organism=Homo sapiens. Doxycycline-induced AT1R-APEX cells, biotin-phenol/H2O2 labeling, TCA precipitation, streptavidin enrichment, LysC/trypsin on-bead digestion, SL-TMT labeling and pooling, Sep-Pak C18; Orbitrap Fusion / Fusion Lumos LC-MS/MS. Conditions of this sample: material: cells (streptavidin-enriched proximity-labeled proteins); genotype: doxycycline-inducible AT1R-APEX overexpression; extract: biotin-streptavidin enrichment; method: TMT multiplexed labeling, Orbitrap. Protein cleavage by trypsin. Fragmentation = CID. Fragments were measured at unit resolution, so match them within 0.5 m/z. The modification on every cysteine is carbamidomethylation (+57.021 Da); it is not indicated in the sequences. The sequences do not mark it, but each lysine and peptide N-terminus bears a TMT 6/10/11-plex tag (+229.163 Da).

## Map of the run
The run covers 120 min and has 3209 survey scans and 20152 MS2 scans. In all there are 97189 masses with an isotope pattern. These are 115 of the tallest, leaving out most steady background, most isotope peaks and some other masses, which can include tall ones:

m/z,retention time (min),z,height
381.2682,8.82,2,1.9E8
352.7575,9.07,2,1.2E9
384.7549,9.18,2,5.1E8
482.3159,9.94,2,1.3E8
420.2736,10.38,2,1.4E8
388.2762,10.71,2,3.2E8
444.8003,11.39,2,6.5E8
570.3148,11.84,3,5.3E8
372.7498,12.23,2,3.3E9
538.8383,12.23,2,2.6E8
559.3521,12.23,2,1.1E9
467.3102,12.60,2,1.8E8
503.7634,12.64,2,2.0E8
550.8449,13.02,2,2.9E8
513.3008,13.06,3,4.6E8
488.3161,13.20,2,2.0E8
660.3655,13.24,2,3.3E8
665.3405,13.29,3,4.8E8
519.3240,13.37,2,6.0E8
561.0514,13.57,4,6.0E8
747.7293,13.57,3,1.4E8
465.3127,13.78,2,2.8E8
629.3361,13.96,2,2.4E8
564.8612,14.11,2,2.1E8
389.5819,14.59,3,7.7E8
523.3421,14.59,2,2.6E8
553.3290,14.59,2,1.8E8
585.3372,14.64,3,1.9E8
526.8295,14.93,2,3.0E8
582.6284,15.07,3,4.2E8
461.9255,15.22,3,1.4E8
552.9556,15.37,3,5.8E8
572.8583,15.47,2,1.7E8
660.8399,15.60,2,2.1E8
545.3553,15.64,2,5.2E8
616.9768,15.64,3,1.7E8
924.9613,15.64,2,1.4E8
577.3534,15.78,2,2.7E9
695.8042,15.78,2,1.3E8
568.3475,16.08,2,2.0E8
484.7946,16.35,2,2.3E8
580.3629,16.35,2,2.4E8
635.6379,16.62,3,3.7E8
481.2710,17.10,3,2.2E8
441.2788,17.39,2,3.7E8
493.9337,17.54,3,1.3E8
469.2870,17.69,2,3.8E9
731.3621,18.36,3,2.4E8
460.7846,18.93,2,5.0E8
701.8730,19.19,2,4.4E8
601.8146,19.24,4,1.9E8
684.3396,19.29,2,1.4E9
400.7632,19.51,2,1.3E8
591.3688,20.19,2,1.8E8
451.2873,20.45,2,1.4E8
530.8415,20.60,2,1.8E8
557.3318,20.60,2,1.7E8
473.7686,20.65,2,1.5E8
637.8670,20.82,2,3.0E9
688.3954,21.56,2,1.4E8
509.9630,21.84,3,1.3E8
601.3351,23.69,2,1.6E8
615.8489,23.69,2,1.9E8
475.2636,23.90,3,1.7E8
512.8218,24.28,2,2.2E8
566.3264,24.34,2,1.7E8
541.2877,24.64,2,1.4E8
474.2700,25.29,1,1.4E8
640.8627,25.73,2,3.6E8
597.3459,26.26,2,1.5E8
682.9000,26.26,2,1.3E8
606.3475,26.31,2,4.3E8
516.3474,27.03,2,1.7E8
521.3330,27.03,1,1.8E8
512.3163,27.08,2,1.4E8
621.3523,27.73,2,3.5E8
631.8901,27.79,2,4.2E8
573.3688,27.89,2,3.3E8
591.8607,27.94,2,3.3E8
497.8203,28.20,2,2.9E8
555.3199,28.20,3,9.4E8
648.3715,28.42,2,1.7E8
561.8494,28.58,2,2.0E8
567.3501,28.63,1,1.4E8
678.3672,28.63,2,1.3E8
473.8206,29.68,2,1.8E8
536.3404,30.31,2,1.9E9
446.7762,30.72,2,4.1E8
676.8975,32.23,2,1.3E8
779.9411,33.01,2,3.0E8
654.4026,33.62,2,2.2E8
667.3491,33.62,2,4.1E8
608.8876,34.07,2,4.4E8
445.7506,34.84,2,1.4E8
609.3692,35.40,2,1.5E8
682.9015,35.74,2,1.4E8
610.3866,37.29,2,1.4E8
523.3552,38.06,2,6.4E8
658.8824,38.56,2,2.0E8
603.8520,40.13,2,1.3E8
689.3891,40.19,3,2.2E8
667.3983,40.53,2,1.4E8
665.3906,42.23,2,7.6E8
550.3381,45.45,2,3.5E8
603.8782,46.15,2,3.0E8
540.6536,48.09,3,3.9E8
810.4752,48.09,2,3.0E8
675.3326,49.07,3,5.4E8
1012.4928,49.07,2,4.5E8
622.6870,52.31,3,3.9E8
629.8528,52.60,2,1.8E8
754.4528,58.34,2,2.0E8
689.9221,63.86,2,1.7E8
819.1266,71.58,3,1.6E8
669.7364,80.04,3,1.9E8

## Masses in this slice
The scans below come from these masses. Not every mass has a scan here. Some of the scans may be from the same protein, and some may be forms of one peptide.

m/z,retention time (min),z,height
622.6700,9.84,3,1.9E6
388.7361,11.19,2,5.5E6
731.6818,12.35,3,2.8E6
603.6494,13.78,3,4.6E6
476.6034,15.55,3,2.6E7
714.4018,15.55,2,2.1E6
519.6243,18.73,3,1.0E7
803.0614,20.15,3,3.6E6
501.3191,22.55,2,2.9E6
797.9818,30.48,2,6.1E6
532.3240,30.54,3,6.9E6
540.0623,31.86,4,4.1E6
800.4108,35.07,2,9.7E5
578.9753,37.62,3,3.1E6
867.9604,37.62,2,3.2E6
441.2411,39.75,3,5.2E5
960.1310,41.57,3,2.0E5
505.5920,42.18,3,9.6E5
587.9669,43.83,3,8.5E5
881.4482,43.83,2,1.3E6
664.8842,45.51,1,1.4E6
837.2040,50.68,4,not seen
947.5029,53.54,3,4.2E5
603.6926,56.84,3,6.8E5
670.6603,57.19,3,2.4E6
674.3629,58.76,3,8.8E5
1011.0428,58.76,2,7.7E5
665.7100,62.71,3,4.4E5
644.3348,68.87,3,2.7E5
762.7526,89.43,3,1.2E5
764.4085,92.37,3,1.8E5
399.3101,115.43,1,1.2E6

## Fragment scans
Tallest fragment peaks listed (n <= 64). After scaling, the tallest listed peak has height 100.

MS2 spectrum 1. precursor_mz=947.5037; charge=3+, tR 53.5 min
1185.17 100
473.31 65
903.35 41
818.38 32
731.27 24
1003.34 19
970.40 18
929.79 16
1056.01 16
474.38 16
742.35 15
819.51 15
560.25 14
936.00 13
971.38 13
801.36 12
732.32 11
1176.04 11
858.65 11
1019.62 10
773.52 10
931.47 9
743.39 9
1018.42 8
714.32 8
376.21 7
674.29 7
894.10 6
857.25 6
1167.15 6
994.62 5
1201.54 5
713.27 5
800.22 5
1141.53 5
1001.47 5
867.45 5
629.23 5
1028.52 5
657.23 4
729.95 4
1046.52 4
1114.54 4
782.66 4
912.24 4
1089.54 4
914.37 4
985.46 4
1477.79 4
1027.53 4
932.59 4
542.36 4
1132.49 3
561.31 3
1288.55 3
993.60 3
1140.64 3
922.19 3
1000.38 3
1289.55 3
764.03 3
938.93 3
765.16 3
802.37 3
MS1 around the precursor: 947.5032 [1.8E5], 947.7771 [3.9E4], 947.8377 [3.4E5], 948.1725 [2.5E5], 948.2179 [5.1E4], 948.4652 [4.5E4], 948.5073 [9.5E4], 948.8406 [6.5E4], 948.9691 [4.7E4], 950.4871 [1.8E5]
Peak assignments: y1+ at 376.21 | y2+ at 473.31 | y2+ M+1 at 474.38 | y3+ at 560.25 | y3+ M+1 at 561.31 | b4+ at 629.23 | y4+ at 674.29 | y5-H2O+ at 713.27 | b13-H2O++ at 729.95 | y5+ at 731.27 | y5+ M+1 at 732.32 | b5+ at 742.35 | b5+ M+1 at 743.39 | b14-H2O++ at 773.52 | y6-NH3+ at 801.36 | y6-NH3+ M+1 at 802.37 | y6+ at 818.38 | y6+ M+1 at 819.51 | b6+ at 857.25 | b16-H2O++ at 867.45 | b17-H2O++ at 903.35 | y7-NH3+ at 914.37 | y7+ at 931.47 | y7+ M+1 at 932.59 | y18++ at 936.00 | b7+ at 970.40 | b7+ M+1 at 971.38 | y8-H2O+ at 1000.38 | y8-NH3+ at 1001.47 | y8+ at 1018.42 | b8+ at 1027.53 | b20-H2O++ at 1046.52 | b20++ at 1056.01 | y9+ at 1089.54 | b9+ at 1114.54 | b23-H2O++ or b23-NH3++ at 1176.04 | b10+ at 1201.54 | b11+ at 1288.55 | b11+ M+1 at 1289.55
Putative peptide: AQSLIDLGSSSSTSSTASLSGNSPK
Assignment confidence: 99%

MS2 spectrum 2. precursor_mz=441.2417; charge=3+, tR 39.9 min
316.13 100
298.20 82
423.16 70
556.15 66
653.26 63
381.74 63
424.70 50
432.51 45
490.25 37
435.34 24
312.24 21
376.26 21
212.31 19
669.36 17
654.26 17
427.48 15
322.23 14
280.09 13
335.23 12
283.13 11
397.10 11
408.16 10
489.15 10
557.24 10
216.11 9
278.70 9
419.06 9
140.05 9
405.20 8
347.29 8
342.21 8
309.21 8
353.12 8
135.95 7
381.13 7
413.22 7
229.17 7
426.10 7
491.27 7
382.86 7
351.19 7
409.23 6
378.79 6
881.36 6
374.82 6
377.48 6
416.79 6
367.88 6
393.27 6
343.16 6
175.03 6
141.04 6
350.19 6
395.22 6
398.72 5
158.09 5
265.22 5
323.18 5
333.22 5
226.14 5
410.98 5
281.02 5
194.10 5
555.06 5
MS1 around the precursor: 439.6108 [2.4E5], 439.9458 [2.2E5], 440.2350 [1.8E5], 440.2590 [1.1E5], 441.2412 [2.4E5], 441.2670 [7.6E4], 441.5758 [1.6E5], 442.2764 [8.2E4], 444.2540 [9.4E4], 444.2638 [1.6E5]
Peak assignments: immonium Y at 135.95 | y1-NH3+ at 158.09 | y1+ at 175.03 | y4++ at 278.70 | y2+ at 312.24 | y5++ at 335.23 | y6++ at 416.79 | y3-H2O+ at 423.16 | b5-H2O++ at 432.51 | parent-H2O+++ at 435.34 | b2+ or y7++ at 490.25 | y4+ at 556.15 | y4+ M+1 at 557.24 | b3+ at 653.26 | b3+ M+1 at 654.26 | y5+ at 669.36 | b5+ at 881.36
Putative peptide: LFYLDEHR
Assignment confidence: 99%

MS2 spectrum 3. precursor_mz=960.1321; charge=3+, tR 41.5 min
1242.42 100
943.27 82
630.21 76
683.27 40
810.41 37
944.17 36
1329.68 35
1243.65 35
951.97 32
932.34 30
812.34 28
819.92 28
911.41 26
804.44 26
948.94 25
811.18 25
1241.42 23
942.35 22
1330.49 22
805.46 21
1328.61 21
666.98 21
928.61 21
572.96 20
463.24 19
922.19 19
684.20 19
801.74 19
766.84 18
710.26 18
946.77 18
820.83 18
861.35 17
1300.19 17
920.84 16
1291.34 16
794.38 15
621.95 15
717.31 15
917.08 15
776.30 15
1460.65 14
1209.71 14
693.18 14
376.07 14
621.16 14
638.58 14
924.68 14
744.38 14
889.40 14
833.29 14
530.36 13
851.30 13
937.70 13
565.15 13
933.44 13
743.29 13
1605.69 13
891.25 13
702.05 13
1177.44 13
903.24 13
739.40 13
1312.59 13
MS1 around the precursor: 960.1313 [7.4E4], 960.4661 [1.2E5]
Peak assignments: y1+ at 376.07 | y2+ at 463.24 | b11++ at 666.98 | y4+ at 683.27 | y4+ M+1 at 684.20 | b12++ at 710.26 | b13-H2O++ at 766.84 | b13++ at 776.30 | y5-H2O+ at 794.38 | b14-H2O++ at 810.41 | y5+ at 812.34 | b6-H2O+ at 833.29 | b6+ at 851.30 | b16++ at 911.41 | y6+ at 943.27 | y6+ M+1 at 944.17 | y9+ at 1241.42 | y10+ at 1328.61
Putative peptide: SYIGSNHSSLGSMSPSNMEGYSK
Assignment confidence: 99%

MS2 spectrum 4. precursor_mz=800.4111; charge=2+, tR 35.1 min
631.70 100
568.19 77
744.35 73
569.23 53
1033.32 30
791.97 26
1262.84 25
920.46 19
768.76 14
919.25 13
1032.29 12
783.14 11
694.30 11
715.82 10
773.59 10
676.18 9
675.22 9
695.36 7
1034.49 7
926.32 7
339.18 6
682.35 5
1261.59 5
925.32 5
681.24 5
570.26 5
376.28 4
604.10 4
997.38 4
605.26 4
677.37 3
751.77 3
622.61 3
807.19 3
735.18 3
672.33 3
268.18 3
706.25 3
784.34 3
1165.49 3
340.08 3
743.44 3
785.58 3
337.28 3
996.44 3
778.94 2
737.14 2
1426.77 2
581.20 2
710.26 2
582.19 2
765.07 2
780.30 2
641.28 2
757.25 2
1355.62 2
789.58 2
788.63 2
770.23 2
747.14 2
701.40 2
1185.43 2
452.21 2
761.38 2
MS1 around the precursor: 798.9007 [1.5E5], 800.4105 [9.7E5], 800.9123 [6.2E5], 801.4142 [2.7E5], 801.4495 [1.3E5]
Peak assignments: no assignments
Putative peptide: none found

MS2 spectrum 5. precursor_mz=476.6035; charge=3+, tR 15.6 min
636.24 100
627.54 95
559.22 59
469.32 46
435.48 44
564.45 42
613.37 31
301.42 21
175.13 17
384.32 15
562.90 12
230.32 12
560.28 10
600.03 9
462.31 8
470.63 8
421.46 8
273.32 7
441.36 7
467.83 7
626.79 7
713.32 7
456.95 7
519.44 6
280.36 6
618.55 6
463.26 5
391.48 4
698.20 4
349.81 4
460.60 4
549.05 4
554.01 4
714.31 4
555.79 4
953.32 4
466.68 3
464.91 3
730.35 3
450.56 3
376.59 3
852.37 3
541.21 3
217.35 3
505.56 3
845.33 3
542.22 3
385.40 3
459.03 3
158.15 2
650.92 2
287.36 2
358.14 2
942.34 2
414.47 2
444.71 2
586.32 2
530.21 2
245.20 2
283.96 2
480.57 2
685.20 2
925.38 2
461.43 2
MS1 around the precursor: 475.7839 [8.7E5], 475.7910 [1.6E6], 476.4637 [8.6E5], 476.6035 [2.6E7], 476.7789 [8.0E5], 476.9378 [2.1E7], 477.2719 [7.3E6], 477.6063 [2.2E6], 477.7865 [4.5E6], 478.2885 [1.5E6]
Peak assignments: y1-NH3+ at 158.15 | y1+ at 175.13 | a1+ at 273.32 | y5++ at 280.36 | b1+ at 301.42 | b6++ at 435.48 | a3+ at 441.36 | y4+ at 462.31 | b3+ at 469.32 | parent-H2O+++ at 470.63 | b8++ at 519.44 | y5+ at 559.22 | y5+ M+1 at 560.28 | b9++ at 562.90 | y10++ at 564.45 | b10++ at 627.54 | b5+ at 713.32 | b5+ M+1 at 714.31
Putative peptide: APAPFRPASER
Assignment confidence: 99%

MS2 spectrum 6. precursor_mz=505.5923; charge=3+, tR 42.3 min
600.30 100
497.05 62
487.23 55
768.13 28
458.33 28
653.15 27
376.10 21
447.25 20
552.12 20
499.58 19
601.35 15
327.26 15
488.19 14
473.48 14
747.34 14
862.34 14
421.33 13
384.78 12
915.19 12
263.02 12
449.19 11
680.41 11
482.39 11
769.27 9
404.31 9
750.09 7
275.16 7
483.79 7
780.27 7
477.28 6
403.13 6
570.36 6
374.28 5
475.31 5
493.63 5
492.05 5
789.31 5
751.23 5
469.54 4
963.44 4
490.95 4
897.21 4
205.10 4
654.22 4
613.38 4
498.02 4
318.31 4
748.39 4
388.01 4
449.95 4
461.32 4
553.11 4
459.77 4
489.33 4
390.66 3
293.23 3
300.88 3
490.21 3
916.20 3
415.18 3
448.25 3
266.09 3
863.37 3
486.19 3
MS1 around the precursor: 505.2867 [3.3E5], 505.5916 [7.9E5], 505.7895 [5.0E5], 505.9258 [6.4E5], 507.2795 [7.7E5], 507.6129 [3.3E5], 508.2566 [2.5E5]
Peak assignments: y5++ at 327.26 | y6++ at 384.78 | y7-H2O++ at 449.19 | y7++ at 458.33 | b7++ at 482.39 | b3+ at 487.23 | b3+ M+1 at 488.19 | parent-H2O+++ at 499.58 | y4+ at 552.12 | y4+ M+1 at 553.11 | b4+ at 600.30 | b4+ M+1 at 601.35 | y5+ at 653.15 | y5+ M+1 at 654.22 | b10++ at 680.41 | b5+ at 747.34 | b5+ M+1 at 748.39 | y6+ at 768.13 | y6+ M+1 at 769.27 | b6+ at 862.34 | b6+ M+1 at 863.37 | y7+ at 915.19 | y7+ M+1 at 916.20 | b7+ at 963.44
Putative peptide: ASVLFDTMQHH
Assignment confidence: 99%

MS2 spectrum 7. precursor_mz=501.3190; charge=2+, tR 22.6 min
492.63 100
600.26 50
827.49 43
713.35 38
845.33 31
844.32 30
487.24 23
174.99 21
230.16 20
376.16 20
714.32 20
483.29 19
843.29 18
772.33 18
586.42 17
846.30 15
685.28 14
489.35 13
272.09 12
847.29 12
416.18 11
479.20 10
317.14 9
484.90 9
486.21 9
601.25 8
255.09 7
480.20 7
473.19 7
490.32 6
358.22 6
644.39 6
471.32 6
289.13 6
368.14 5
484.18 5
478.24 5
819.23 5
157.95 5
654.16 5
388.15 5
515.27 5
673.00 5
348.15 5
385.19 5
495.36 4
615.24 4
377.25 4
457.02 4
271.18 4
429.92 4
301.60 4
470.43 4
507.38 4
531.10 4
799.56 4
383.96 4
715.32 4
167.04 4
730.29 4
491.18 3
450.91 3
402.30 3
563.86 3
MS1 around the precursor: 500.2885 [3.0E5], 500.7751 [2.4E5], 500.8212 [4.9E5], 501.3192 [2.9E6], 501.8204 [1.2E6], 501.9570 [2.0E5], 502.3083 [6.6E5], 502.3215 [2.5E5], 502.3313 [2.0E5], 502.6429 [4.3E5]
Peak assignments: y1+ at 174.99 | y2-NH3+ at 271.18 | a2+ at 388.15 | y3+ or b2+ at 416.18 | y4+ or a3+ at 487.24 | parent-H2O++ at 492.63 | b3+ at 515.27 | y5+ or b4+ at 586.42 | b6+ at 827.49
Putative peptide: VSVAQLR
Assignment confidence: 75%
Lower-ranked matches: VSALQVR (15%)
Another sequence also explains some of the peaks.

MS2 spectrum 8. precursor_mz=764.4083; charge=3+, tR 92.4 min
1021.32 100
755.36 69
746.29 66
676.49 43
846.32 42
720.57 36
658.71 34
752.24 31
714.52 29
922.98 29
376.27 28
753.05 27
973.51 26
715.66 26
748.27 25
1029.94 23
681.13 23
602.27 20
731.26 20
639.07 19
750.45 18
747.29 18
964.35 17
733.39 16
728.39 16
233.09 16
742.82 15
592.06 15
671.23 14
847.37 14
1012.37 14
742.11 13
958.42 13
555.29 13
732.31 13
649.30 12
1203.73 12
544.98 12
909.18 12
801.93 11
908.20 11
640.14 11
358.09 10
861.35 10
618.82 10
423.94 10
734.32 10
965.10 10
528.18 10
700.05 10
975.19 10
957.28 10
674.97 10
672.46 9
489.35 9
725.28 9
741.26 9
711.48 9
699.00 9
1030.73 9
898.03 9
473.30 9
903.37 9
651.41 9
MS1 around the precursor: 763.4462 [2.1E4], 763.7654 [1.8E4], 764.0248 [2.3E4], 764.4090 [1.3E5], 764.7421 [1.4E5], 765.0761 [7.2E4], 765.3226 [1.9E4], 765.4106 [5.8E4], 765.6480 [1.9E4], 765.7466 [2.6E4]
Peak assignments: y2+ at 233.09 | b10++ at 602.27 | b11++ at 658.71 | y6-H2O+ at 671.23 | b4+ at 676.49 | y7-H2O+ at 728.39 | b5+ at 733.39 | b5+ M+1 at 734.32 | y7+ at 746.29 | y7+ M+1 at 747.29 | b14++ at 801.93 | b6+ at 846.32 | b6+ M+1 at 847.37 | y8+ at 861.35 | b7+ at 903.37 | b16++ at 922.98 | y9-NH3+ at 958.42 | b17++ at 973.51 | b18-H2O++ at 1021.32 | b18++ at 1029.94 | b10+ or y11+ at 1203.73
Putative peptide: FSLVGIGGQDLNDGNQTLTL
Assignment confidence: 90%

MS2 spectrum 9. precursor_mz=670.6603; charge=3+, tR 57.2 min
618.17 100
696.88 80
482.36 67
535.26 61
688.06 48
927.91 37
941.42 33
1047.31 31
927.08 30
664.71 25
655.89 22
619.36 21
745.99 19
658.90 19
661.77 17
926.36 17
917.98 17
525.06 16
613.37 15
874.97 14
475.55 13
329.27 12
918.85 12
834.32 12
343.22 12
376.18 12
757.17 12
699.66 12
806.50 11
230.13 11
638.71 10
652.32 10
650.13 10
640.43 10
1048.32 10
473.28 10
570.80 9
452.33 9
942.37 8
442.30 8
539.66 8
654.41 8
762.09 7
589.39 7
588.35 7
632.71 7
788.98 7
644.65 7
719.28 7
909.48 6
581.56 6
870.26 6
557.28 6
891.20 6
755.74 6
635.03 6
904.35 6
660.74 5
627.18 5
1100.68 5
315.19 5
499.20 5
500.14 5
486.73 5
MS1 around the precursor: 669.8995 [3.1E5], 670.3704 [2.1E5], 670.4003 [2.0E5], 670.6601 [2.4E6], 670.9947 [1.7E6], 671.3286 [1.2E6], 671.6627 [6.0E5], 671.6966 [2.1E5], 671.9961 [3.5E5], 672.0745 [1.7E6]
Peak assignments: a1+ at 315.19 | b1+ at 343.22 | b6++ at 535.26 | y10++ at 539.66 | b7++ at 570.80 | y5+ at 613.37 | b3+ at 618.17 | b3+ M+1 at 619.36 | b8++ at 627.18 | y11++ at 632.71 | b9++ at 655.89 | parent-H2O+++ at 664.71 | y12++ at 696.88 | b10++ at 699.66 | b11++ at 755.74 | y7+ at 757.17 | b12++ at 806.50 | y14++ at 834.32 | y8+ at 870.26 | b13++ at 874.97 | a5+ at 904.35 | b14-H2O++ at 909.48 | y9+ at 941.42 | y9+ M+1 at 942.37
Putative peptide: ICDQWDALGSLTHSR with a sodium ion in place of a proton (+21.982 Da) (unlocalised)
Assignment confidence: 90%

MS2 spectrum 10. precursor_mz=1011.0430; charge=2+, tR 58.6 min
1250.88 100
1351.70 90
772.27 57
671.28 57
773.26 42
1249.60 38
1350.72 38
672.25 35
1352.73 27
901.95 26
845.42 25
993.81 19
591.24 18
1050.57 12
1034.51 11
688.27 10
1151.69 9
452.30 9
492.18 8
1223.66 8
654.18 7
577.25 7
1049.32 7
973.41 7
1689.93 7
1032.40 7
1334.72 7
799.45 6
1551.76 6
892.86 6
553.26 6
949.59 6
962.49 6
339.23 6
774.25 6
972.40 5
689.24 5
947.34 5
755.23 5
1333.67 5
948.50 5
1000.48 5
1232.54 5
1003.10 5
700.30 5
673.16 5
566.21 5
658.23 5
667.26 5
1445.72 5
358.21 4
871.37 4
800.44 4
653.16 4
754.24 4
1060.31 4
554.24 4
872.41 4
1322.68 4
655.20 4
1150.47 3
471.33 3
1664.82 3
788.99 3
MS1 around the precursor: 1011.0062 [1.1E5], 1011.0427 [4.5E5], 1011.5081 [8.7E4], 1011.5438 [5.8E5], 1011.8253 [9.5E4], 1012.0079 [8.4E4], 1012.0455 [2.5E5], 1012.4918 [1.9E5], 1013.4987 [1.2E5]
Peak assignments: y6-NH3+ at 654.18 | y6-NH3+ M+1 at 655.20 | y6+ at 671.28 | b5+ at 688.27 | b5+ M+1 at 689.24 | y7-H2O+ at 754.24 | y7-NH3+ at 755.23 | y7+ at 772.27 | y8+ at 871.37 | y9+ at 972.40 | b8-NH3+ at 1032.40 | b8+ at 1049.32 | b9+ at 1150.47 | b10-NH3+ at 1232.54 | b10+ at 1249.60 | a11+ at 1322.68 | b11+ at 1350.72
Putative peptide: LSGSNPYTTVTPQIINS
Assignment confidence: 85%

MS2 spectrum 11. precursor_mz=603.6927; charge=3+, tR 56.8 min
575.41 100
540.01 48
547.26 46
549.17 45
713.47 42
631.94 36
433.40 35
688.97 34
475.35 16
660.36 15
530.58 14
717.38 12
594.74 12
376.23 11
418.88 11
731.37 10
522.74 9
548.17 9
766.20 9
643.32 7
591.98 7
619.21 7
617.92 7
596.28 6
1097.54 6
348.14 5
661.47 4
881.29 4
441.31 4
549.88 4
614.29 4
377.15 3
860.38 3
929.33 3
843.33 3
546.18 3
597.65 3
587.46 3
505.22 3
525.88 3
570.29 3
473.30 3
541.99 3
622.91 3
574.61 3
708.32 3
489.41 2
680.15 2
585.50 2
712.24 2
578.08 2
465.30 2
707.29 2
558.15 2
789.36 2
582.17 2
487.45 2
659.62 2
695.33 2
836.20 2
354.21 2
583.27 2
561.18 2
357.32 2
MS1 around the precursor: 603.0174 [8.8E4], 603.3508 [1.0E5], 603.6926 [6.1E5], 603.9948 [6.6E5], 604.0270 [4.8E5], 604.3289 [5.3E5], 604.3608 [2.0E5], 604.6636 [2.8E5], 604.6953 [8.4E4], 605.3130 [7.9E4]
Peak assignments: y1+ at 376.23 | y1+ M+1 at 377.15 | b5++ at 418.88 | y2+ at 433.40 | b6++ at 475.35 | b7++ at 540.01 | y3+ at 547.26 | y3+ M+1 at 548.17 | b8++ at 575.41 | b9++ at 631.94 | y4-NH3+ at 643.32 | y4+ at 660.36 | y4+ M+1 at 661.47 | b10++ at 688.97 | y5-H2O+ at 713.47 | b11++ at 717.38 | y5+ at 731.37 | y6+ at 860.38
Putative peptide: NLHLELEALNGK
Assignment confidence: 99%

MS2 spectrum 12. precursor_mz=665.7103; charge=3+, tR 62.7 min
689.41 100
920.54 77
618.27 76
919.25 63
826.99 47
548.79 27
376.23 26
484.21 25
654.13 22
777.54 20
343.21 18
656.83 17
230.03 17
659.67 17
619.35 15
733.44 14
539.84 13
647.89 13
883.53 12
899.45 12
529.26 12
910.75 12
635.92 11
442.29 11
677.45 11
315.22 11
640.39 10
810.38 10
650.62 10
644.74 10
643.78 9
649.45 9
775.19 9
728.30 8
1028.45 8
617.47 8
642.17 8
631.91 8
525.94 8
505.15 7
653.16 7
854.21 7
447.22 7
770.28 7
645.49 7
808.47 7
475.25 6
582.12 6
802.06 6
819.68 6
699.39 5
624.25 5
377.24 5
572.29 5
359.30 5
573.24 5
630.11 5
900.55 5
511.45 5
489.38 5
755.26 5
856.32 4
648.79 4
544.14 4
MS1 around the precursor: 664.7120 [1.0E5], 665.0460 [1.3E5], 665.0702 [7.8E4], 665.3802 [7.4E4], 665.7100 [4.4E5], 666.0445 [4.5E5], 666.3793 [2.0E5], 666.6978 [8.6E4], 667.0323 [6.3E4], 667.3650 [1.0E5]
Peak assignments: a1+ at 315.22 | b1+ at 343.21 | y1+ at 376.23 | y1+ M+1 at 377.24 | b2+ at 442.29 | y2+ at 447.22 | y7-H2O++ at 475.25 | y7++ at 484.21 | b3+ at 529.26 | y8-H2O++ at 539.84 | y8++ at 548.79 | y4+ at 618.27 | y4+ M+1 at 619.35 | parent-H2O+++ at 659.67 | y11++ at 677.45 | b11++ at 689.41 | b5+ at 699.39 | y5+ at 755.26 | b13++ at 775.19 | y13++ at 777.54 | b14++ at 810.38 | y14++ at 826.99 | b7+ at 899.45 | b7+ M+1 at 900.55 | b8+ at 1028.45
Putative peptide: LVSIGAEEIVDGNAK, carrying a sodium ion in place of a proton (+21.982 Da) at an undetermined site
Assignment confidence: 90%

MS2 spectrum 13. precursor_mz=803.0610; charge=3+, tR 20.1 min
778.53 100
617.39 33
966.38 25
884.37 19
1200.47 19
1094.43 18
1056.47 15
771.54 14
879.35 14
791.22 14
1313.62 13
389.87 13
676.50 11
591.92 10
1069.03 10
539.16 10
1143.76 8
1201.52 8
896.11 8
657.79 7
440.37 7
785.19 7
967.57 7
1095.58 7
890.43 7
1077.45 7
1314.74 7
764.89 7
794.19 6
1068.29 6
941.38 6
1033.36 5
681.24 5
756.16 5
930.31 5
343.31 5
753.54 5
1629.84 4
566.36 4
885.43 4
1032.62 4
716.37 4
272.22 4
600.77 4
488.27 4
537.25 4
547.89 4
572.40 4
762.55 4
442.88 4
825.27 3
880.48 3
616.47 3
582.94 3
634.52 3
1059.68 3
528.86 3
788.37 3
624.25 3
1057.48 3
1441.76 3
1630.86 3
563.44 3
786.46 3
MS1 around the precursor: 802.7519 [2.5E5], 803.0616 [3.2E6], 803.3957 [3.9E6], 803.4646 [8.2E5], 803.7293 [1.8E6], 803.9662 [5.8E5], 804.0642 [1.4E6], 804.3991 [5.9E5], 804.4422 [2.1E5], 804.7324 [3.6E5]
Peak assignments: y2+ at 272.22 | y3+ at 343.31 | y8++ at 389.87 | y9++ at 440.37 | b2+ at 488.27 | y5+ at 537.25 | y11-H2O++ or y11-NH3++ at 539.16 | y11++ at 547.89 | b3+ at 617.39 | y6+ at 624.25 | y14++ at 676.50 | y7+ at 681.24 | y16++ at 762.55 | b13++ at 764.89 | b5+ at 771.54 | y8+ at 778.53 | y9+ at 879.35 | y9+ M+1 at 880.48 | b6+ at 884.37 | b6+ M+1 at 885.43 | y19++ at 896.11 | b7+ at 941.38 | y10+ at 966.38 | y10+ M+1 at 967.57 | b8+ at 1056.47 | b8+ M+1 at 1057.48 | y11-NH3+ at 1077.45 | y11+ at 1094.43 | y11+ M+1 at 1095.58 | b9+ at 1143.76 | b10+ at 1200.47 | b10+ M+1 at 1201.52 | b11+ at 1313.62 | b11+ M+1 at 1314.74 | b12+ at 1441.76 | b14+ at 1629.84 | b14+ M+1 at 1630.86
Putative peptide: EEEPGLGDSGIQSTPGSGHAPR
Assignment confidence: 99%

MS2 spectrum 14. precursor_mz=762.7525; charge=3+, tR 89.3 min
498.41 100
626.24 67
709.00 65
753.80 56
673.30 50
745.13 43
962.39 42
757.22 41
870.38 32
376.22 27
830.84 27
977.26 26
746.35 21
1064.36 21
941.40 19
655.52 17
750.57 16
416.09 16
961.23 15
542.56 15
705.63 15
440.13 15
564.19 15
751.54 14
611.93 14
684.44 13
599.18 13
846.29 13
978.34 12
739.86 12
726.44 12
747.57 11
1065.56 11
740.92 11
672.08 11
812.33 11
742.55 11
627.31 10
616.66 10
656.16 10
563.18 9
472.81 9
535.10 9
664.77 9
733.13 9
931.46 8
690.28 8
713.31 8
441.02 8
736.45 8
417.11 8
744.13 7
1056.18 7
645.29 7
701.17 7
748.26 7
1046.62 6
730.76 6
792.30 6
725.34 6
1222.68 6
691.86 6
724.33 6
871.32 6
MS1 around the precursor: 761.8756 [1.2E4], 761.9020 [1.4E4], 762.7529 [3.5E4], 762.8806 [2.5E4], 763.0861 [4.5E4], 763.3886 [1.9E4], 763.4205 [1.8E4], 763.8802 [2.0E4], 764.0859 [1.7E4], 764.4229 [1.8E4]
Peak assignments: y10++ at 563.18 | y11++ at 611.93 | b10++ at 616.66 | y5+ at 626.24 | y5+ M+1 at 627.31 | y12++ at 655.52 | b11++ at 673.30 | b12++ at 709.00 | b5+ at 745.13 | y6+ at 757.22 | b14++ at 830.84 | b6+ at 846.29 | y7+ at 870.38 | y7+ M+1 at 871.32 | y8+ at 941.40 | b7+ at 977.26 | b7+ M+1 at 978.34 | b8+ at 1064.36 | y11+ at 1222.68
Putative peptide: SAEEVTMSPAIAIMQPILR
Assignment confidence: 99%

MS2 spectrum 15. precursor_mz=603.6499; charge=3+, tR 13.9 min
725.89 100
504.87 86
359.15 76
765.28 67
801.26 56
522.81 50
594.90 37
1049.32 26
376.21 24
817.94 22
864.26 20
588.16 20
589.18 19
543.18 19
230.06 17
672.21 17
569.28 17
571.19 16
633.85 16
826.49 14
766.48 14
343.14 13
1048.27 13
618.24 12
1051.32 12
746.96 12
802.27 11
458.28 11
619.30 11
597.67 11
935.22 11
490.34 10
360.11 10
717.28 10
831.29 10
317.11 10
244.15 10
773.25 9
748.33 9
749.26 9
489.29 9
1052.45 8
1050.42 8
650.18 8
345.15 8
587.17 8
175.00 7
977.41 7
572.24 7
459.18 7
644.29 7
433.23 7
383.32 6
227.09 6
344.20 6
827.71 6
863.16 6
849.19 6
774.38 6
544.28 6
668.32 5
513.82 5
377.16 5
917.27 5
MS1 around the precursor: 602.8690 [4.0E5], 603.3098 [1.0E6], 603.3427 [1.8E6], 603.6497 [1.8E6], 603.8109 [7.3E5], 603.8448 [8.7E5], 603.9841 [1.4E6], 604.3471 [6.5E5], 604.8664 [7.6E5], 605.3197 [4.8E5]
Peak assignments: y1+ at 175.00 | b1+ at 317.11 | y3+ at 359.15 | y3+ M+1 at 360.11 | y7++ at 383.32 | y9++ at 504.87 | b7-H2O++ at 513.82 | b7++ at 522.81 | b3+ at 543.18 | b3+ M+1 at 544.28 | y10++ at 569.28 | y5+ at 571.19 | y5+ M+1 at 572.24 | parent-H2O+++ at 597.67 | y11++ at 633.85 | a4+ at 644.29 | y6-H2O+ at 650.18 | b4+ at 672.21 | b11-NH3++ or b11-H2O++ at 717.28 | b11++ at 725.89 | y13++ at 746.96 | y7-NH3+ at 748.33 | y7+ at 765.28 | a5+ or b12-H2O++ at 773.25 | b5+ at 801.26 | b5+ M+1 at 802.27 | b13++ at 817.94
Putative peptide: SPEEESRPPPDLAR
Assignment confidence: 99%

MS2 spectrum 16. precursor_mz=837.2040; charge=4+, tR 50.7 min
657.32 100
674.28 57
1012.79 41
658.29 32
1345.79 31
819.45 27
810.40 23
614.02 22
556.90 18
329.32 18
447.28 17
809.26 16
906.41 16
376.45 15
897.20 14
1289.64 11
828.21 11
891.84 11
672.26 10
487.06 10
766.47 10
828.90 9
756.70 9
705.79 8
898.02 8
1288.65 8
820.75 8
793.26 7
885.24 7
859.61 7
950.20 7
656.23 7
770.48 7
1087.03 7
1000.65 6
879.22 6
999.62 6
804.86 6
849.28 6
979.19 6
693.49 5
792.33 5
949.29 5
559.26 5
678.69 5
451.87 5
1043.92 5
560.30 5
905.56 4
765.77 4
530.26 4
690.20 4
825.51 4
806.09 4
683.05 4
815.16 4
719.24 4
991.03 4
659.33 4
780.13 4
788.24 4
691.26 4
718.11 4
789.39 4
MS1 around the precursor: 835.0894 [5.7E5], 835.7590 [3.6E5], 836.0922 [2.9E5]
Peak assignments: y4++ at 329.32 | y1+ at 376.45 | y2+ at 447.28 | b6++ at 451.87 | b8++ at 556.90 | b9++ at 614.02 | y4+ at 657.32 | y4+ M+1 at 658.29 | y11++ at 674.28 | b11++ at 705.79 | b12++ at 756.70 | y5+ at 770.48 | b15-H2O++ at 897.20 | b15++ at 906.41 | b19++ at 1087.03 | b23++ at 1288.65
Putative peptide: LTSTNRPINPSTGELSTSSSSNDIPIAK
Assignment confidence: 99%

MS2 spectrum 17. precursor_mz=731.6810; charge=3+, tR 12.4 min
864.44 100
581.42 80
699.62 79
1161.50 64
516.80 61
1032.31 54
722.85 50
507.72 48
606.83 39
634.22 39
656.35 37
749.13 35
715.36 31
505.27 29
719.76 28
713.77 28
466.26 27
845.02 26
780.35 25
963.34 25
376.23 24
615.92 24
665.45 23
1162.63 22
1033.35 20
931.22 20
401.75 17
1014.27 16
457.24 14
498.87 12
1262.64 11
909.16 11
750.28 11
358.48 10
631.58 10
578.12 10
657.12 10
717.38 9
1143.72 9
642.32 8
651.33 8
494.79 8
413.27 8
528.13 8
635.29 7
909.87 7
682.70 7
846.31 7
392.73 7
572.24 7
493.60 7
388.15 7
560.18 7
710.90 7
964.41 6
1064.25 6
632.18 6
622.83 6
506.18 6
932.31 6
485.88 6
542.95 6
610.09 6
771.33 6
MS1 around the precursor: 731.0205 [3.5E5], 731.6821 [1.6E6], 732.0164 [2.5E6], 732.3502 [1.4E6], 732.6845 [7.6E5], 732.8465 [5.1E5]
Peak assignments: y1+ at 376.23 | b5++ at 401.75 | b6++ at 466.26 | y2+ at 505.27 | y2+ M+1 at 506.18 | b7-H2O++ at 507.72 | b7++ at 516.80 | b3-H2O+ at 560.18 | y8-H2O++ at 572.24 | b3+ at 578.12 | y8++ at 581.42 | b9-H2O++ at 606.83 | b9++ at 615.92 | y9-H2O++ at 622.83 | y9++ at 631.58 | y3+ at 634.22 | y3+ M+1 at 635.29 | b10-H2O++ at 656.35 | b10++ at 665.45 | b11-H2O++ at 713.77 | b4+ at 715.36 | b11++ at 722.85 | y4+ at 749.13 | y4+ M+1 at 750.28 | b12-H2O++ at 771.33 | b12++ at 780.35 | b13++ at 845.02 | y5-H2O+ at 846.31 | y5+ at 864.44 | b14++ at 909.16 | b6+ at 931.22 | b6+ M+1 at 932.31 | y6+ at 963.34 | y6+ M+1 at 964.41 | b7+ at 1032.31 | b7+ M+1 at 1033.35 | y8+ at 1161.50 | y8+ M+1 at 1162.63 | y9+ at 1262.64
Putative peptide: CTSHSETPTVDDEEK
Assignment confidence: 99%

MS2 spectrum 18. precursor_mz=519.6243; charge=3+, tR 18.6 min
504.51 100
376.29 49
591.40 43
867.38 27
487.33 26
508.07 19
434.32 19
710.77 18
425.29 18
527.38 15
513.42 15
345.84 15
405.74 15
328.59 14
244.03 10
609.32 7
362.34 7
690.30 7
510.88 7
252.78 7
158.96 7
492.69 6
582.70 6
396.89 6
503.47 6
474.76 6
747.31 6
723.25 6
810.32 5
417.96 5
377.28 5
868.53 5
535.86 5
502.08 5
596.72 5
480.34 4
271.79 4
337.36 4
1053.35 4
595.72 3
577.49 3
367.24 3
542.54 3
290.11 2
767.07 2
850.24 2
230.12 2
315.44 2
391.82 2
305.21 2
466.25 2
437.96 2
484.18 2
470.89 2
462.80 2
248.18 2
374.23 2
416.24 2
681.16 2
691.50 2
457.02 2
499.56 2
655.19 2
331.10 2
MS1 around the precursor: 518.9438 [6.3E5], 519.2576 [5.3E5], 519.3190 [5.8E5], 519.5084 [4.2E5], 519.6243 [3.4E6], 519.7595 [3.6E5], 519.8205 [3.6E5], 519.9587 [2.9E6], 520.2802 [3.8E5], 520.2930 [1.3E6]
Peak assignments: y2++ at 252.78 | b3++ at 305.21 | y3++ at 345.84 | b4++ at 362.34 | b1+ at 367.24 | y1+ at 376.29 | y1+ M+1 at 377.28 | b5++ at 405.74 | b6-H2O++ at 425.29 | b6++ at 434.32 | y6++ at 474.76 | b2+ at 480.34 | y2-NH3+ at 487.33 | y2+ at 504.51 | b7++ at 527.38 | b8++ at 591.40 | y8++ at 595.72 | b3+ at 609.32 | y3+ at 690.30 | y3+ M+1 at 691.50 | b5+ at 810.32 | b6+ at 867.38 | b6+ M+1 at 868.53
Putative peptide: HLENSGWQK
Assignment confidence: 99%

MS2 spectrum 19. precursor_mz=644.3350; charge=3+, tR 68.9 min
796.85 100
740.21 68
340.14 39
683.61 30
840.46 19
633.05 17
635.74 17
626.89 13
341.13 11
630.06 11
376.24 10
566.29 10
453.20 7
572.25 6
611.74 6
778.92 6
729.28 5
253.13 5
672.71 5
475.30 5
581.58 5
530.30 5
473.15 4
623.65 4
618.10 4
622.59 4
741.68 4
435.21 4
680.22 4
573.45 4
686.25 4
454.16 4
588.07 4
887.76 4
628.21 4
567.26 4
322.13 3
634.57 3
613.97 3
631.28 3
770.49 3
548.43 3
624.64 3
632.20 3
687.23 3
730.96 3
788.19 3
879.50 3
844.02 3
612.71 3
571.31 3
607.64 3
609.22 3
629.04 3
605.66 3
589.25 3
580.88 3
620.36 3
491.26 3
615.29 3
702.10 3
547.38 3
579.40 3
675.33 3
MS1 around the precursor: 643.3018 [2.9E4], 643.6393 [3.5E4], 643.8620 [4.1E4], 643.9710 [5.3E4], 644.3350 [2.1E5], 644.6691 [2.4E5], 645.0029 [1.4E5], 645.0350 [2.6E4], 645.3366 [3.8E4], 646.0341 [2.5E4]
Peak assignments: y2+ at 253.13 | y3-H2O+ at 322.13 | y3+ at 340.14 | y4-H2O+ at 435.21 | y4+ at 453.20 | y5+ at 566.29 | y5+ M+1 at 567.26 | b4+ at 572.25 | b10++ at 626.89 | b11++ at 683.61 | b12++ at 740.21 | b13++ at 796.85
Putative peptide: ASALNSGDCFLLLSPH
Assignment confidence: 90%

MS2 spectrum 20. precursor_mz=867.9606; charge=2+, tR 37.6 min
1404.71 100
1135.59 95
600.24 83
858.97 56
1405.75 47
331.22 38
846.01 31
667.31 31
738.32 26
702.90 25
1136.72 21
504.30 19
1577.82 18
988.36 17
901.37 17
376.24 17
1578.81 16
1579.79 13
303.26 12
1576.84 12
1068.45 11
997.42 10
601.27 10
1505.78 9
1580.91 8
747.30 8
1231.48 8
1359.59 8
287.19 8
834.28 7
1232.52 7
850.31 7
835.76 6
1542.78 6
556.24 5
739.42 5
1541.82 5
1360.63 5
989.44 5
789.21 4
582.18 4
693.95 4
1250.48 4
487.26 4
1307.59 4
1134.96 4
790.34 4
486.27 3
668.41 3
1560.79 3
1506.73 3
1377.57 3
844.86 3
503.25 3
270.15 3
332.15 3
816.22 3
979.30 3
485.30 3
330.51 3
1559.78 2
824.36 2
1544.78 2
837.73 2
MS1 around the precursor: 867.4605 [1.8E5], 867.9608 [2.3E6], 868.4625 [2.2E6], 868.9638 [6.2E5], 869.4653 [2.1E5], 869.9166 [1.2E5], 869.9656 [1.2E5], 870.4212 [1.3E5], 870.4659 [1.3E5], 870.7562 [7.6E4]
Peak assignments: a1+ at 303.26 | b1+ at 331.22 | y1+ at 376.24 | b3+ at 485.30 | y2-H2O+ at 486.27 | y2-NH3+ at 487.26 | y2+ at 504.30 | b4-H2O+ at 582.18 | b4+ at 600.24 | b4+ M+1 at 601.27 | y3+ at 667.31 | y3+ M+1 at 668.41 | y10++ at 702.90 | y4+ at 738.32 | y4+ M+1 at 739.42 | b5+ at 747.30 | b6+ at 834.28 | parent-H2O++ at 858.97 | y5+ at 901.37 | y6+ at 988.36 | y6+ M+1 at 989.44 | b7+ at 997.42 | b8+ at 1068.45 | y7+ at 1135.59 | y7+ M+1 at 1136.72 | b9+ at 1231.48 | y8+ at 1250.48 | y9+ at 1307.59 | b10+ at 1359.59 | b10+ M+1 at 1360.63 | y10+ at 1404.71 | y10+ M+1 at 1405.75
Putative peptide: TPGDFSYAYQK
Assignment confidence: 99%

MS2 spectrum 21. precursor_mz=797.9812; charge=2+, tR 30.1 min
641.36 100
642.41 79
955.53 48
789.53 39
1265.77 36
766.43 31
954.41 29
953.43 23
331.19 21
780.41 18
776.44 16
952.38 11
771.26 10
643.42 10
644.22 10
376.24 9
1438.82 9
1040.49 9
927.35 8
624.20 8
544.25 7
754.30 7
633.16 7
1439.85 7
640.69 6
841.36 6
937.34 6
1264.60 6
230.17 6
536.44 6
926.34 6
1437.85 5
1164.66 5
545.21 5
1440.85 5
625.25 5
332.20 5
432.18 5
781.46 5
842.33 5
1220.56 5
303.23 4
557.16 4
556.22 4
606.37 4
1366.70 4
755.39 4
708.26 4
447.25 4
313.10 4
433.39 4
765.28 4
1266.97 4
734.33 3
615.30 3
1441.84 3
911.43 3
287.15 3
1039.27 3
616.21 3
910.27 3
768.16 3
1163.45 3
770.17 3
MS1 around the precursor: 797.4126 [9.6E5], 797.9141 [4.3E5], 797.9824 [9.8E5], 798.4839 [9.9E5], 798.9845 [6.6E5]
Peak assignments: a1+ at 303.23 | b1+ at 331.19 | y1+ at 376.24 | y2+ at 447.25 | y3+ at 544.25 | b3+ at 556.22 | a4+ at 615.30 | y4+ at 641.36 | y5+ at 754.30 | y5+ M+1 at 755.39 | b6+ at 841.36 | b7-NH3+ at 937.34 | y7+ at 952.38 | b7+ at 954.41 | y10+ at 1264.60
Putative peptide: TPQSPTLPPAK
Assignment confidence: 99%

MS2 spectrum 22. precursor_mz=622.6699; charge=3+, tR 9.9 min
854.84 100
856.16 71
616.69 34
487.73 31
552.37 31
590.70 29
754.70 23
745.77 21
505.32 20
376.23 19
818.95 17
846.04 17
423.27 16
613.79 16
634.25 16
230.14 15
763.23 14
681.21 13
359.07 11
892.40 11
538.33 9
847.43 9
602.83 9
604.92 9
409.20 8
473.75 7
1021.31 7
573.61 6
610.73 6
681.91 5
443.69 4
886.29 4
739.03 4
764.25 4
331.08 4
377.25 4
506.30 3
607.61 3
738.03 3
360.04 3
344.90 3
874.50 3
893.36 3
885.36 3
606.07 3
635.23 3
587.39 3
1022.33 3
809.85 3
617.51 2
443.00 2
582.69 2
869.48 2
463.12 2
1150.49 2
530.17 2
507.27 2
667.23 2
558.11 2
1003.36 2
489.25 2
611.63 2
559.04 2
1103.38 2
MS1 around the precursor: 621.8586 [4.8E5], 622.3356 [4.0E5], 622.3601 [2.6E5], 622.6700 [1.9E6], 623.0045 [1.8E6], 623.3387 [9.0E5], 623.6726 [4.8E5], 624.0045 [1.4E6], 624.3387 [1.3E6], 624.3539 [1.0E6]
Peak assignments: a1+ at 331.08 | b1+ at 359.07 | b1+ M+1 at 360.04 | y1+ at 376.23 | y1+ M+1 at 377.25 | b3++ at 423.27 | b4++ at 487.73 | y2+ at 505.32 | y2+ M+1 at 506.30 | b5++ at 552.37 | y3+ at 634.25 | y3+ M+1 at 635.23 | b7++ at 681.21 | y8++ at 754.70 | y4+ at 763.23 | y4+ M+1 at 764.25 | y5+ at 892.40 | y5+ M+1 at 893.36 | y6+ at 1021.31 | y6+ M+1 at 1022.33 | b5+ at 1103.38 | y7+ at 1150.49
Putative peptide: EKEEEEEEK
Assignment confidence: 99%

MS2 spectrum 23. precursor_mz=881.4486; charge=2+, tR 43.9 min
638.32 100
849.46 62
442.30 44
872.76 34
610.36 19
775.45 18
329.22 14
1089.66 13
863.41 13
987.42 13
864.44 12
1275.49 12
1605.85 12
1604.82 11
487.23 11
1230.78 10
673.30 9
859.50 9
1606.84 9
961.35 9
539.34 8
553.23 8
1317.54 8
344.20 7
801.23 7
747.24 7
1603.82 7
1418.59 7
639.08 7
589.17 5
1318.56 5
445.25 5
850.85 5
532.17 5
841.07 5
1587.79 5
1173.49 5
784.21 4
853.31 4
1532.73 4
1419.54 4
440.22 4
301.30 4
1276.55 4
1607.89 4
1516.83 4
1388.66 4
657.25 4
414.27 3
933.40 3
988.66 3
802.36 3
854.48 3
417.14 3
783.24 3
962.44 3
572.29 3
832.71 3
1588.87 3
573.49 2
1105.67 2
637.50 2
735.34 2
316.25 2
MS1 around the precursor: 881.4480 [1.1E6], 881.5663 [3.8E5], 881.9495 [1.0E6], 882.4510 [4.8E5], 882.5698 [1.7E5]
Peak assignments: a1+ at 316.25 | b1+ at 344.20 | a2+ at 417.14 | b2+ at 445.25 | y4+ at 487.23 | b3+ at 532.17 | b4-NH3+ at 572.29 | b4+ at 589.17 | y6+ at 673.30 | a5+ at 747.24 | b5+ at 775.45 | y7-H2O+ at 783.24 | y7+ at 801.23 | y7+ M+1 at 802.36 | parent-H2O++ at 872.76 | a6+ at 933.40 | b6+ at 961.35 | b6+ M+1 at 962.44 | y8+ at 987.42 | b7+ at 1089.66 | y9+ at 1173.49 | y10+ at 1230.78 | b9+ at 1275.49 | b9+ M+1 at 1276.55 | y11+ at 1317.54 | y11+ M+1 at 1318.56 | b10+ at 1388.66 | y12+ at 1418.59 | y12+ M+1 at 1419.54 | b11+ at 1516.83 | b12+ at 1587.79 | b12+ M+1 at 1588.87
Putative peptide: NTSGWWQGELQAR
Assignment confidence: 99%

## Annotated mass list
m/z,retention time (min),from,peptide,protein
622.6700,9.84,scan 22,EKEEEEEEK,CALD1
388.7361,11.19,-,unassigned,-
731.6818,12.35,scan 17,CTSHSETPTVDDEEK,SVIL
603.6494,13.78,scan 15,SPEEESRPPPDLAR,RPAP1
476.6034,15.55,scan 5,APAPFRPASER,TNKS1BP1
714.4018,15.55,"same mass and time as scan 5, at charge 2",APAPFRPASER,TNKS1BP1
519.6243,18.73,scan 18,HLENSGWQK,PLS3
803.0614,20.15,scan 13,EEEPGLGDSGIQSTPGSGHAPR,ZDHHC5
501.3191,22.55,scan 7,VSVAQLR (uncertain),"SVIL, if the peptide is right"
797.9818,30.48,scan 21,TPQSPTLPPAK,CXADR
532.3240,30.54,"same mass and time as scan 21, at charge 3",TPQSPTLPPAK,CXADR
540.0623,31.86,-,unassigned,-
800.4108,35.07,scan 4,unassigned,-
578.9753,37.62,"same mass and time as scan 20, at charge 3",TPGDFSYAYQK,MAP1B
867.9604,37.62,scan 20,TPGDFSYAYQK,MAP1B
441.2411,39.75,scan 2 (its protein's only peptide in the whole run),LFYLDEHR,PLCH1 (rests on one peptide)
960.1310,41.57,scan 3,SYIGSNHSSLGSMSPSNMEGYSK,CXADR
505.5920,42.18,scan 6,ASVLFDTMQHH,MAP1B
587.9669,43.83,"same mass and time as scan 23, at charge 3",NTSGWWQGELQAR,ITSN2
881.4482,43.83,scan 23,NTSGWWQGELQAR,ITSN2
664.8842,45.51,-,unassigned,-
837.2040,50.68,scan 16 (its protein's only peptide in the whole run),LTSTNRPINPSTGELSTSSSSNDIPIAK,MCC (rests on one peptide)
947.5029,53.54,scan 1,AQSLIDLGSSSSTSSTASLSGNSPK,ITSN2
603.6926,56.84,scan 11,NLHLELEALNGK,ITSN2
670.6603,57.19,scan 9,ICDQWDALGSLTHSR + a sodium ion in place of a proton (+21.982 Da) (site open),ACTN4
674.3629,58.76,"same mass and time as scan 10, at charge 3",LSGSNPYTTVTPQIINS,ACTN4
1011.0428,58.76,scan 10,LSGSNPYTTVTPQIINS,ACTN4
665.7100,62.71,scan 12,LVSIGAEEIVDGNAK with a sodium ion in place of a proton (+21.982 Da) (unlocalised),ACTN4
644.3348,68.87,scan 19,ASALNSGDCFLLLSPH,SVIL
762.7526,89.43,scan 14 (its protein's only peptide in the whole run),SAEEVTMSPAIAIMQPILR,ITPR2 (rests on one peptide)
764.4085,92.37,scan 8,FSLVGIGGQDLNDGNQTLTL,PLS3
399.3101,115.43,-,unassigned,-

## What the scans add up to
- Scans 1, 11 and 23: 3 peptides of Intersectin-2 (ITSN2, Q9NZM3). These scans cover residues 208-232, 490-501 and 1086-1098 of its 1697 residues.
- Scans 3 and 21: 2 peptides of Coxsackievirus and adenovirus receptor (CXADR, P78310). These scans cover residues 293-315 and 329-339 of its 365 residues.
- Scans 6 and 20: 2 peptides of Microtubule-associated protein 1B (MAP1B, P46821). These scans cover residues 1834-1844 and 1864-1874 of its 2468 residues.
- Scans 8 and 18: 2 peptides of Plastin-3 (PLS3, P13797). These scans cover residues 280-288 and 476-495 of its 630 residues.
- Scans 9, 10 and 12: 3 peptides of Alpha-actinin-4 (ACTN4, O43707). These scans cover residues 126-140, 498-512 and 605-621 of its 911 residues.
- Scans 17 and 19: 2 peptides of Supervillin (SVIL, O95425). These scans cover residues 671-685 and 1463-1478 of its 2214 residues. Scan 7 may belong here too.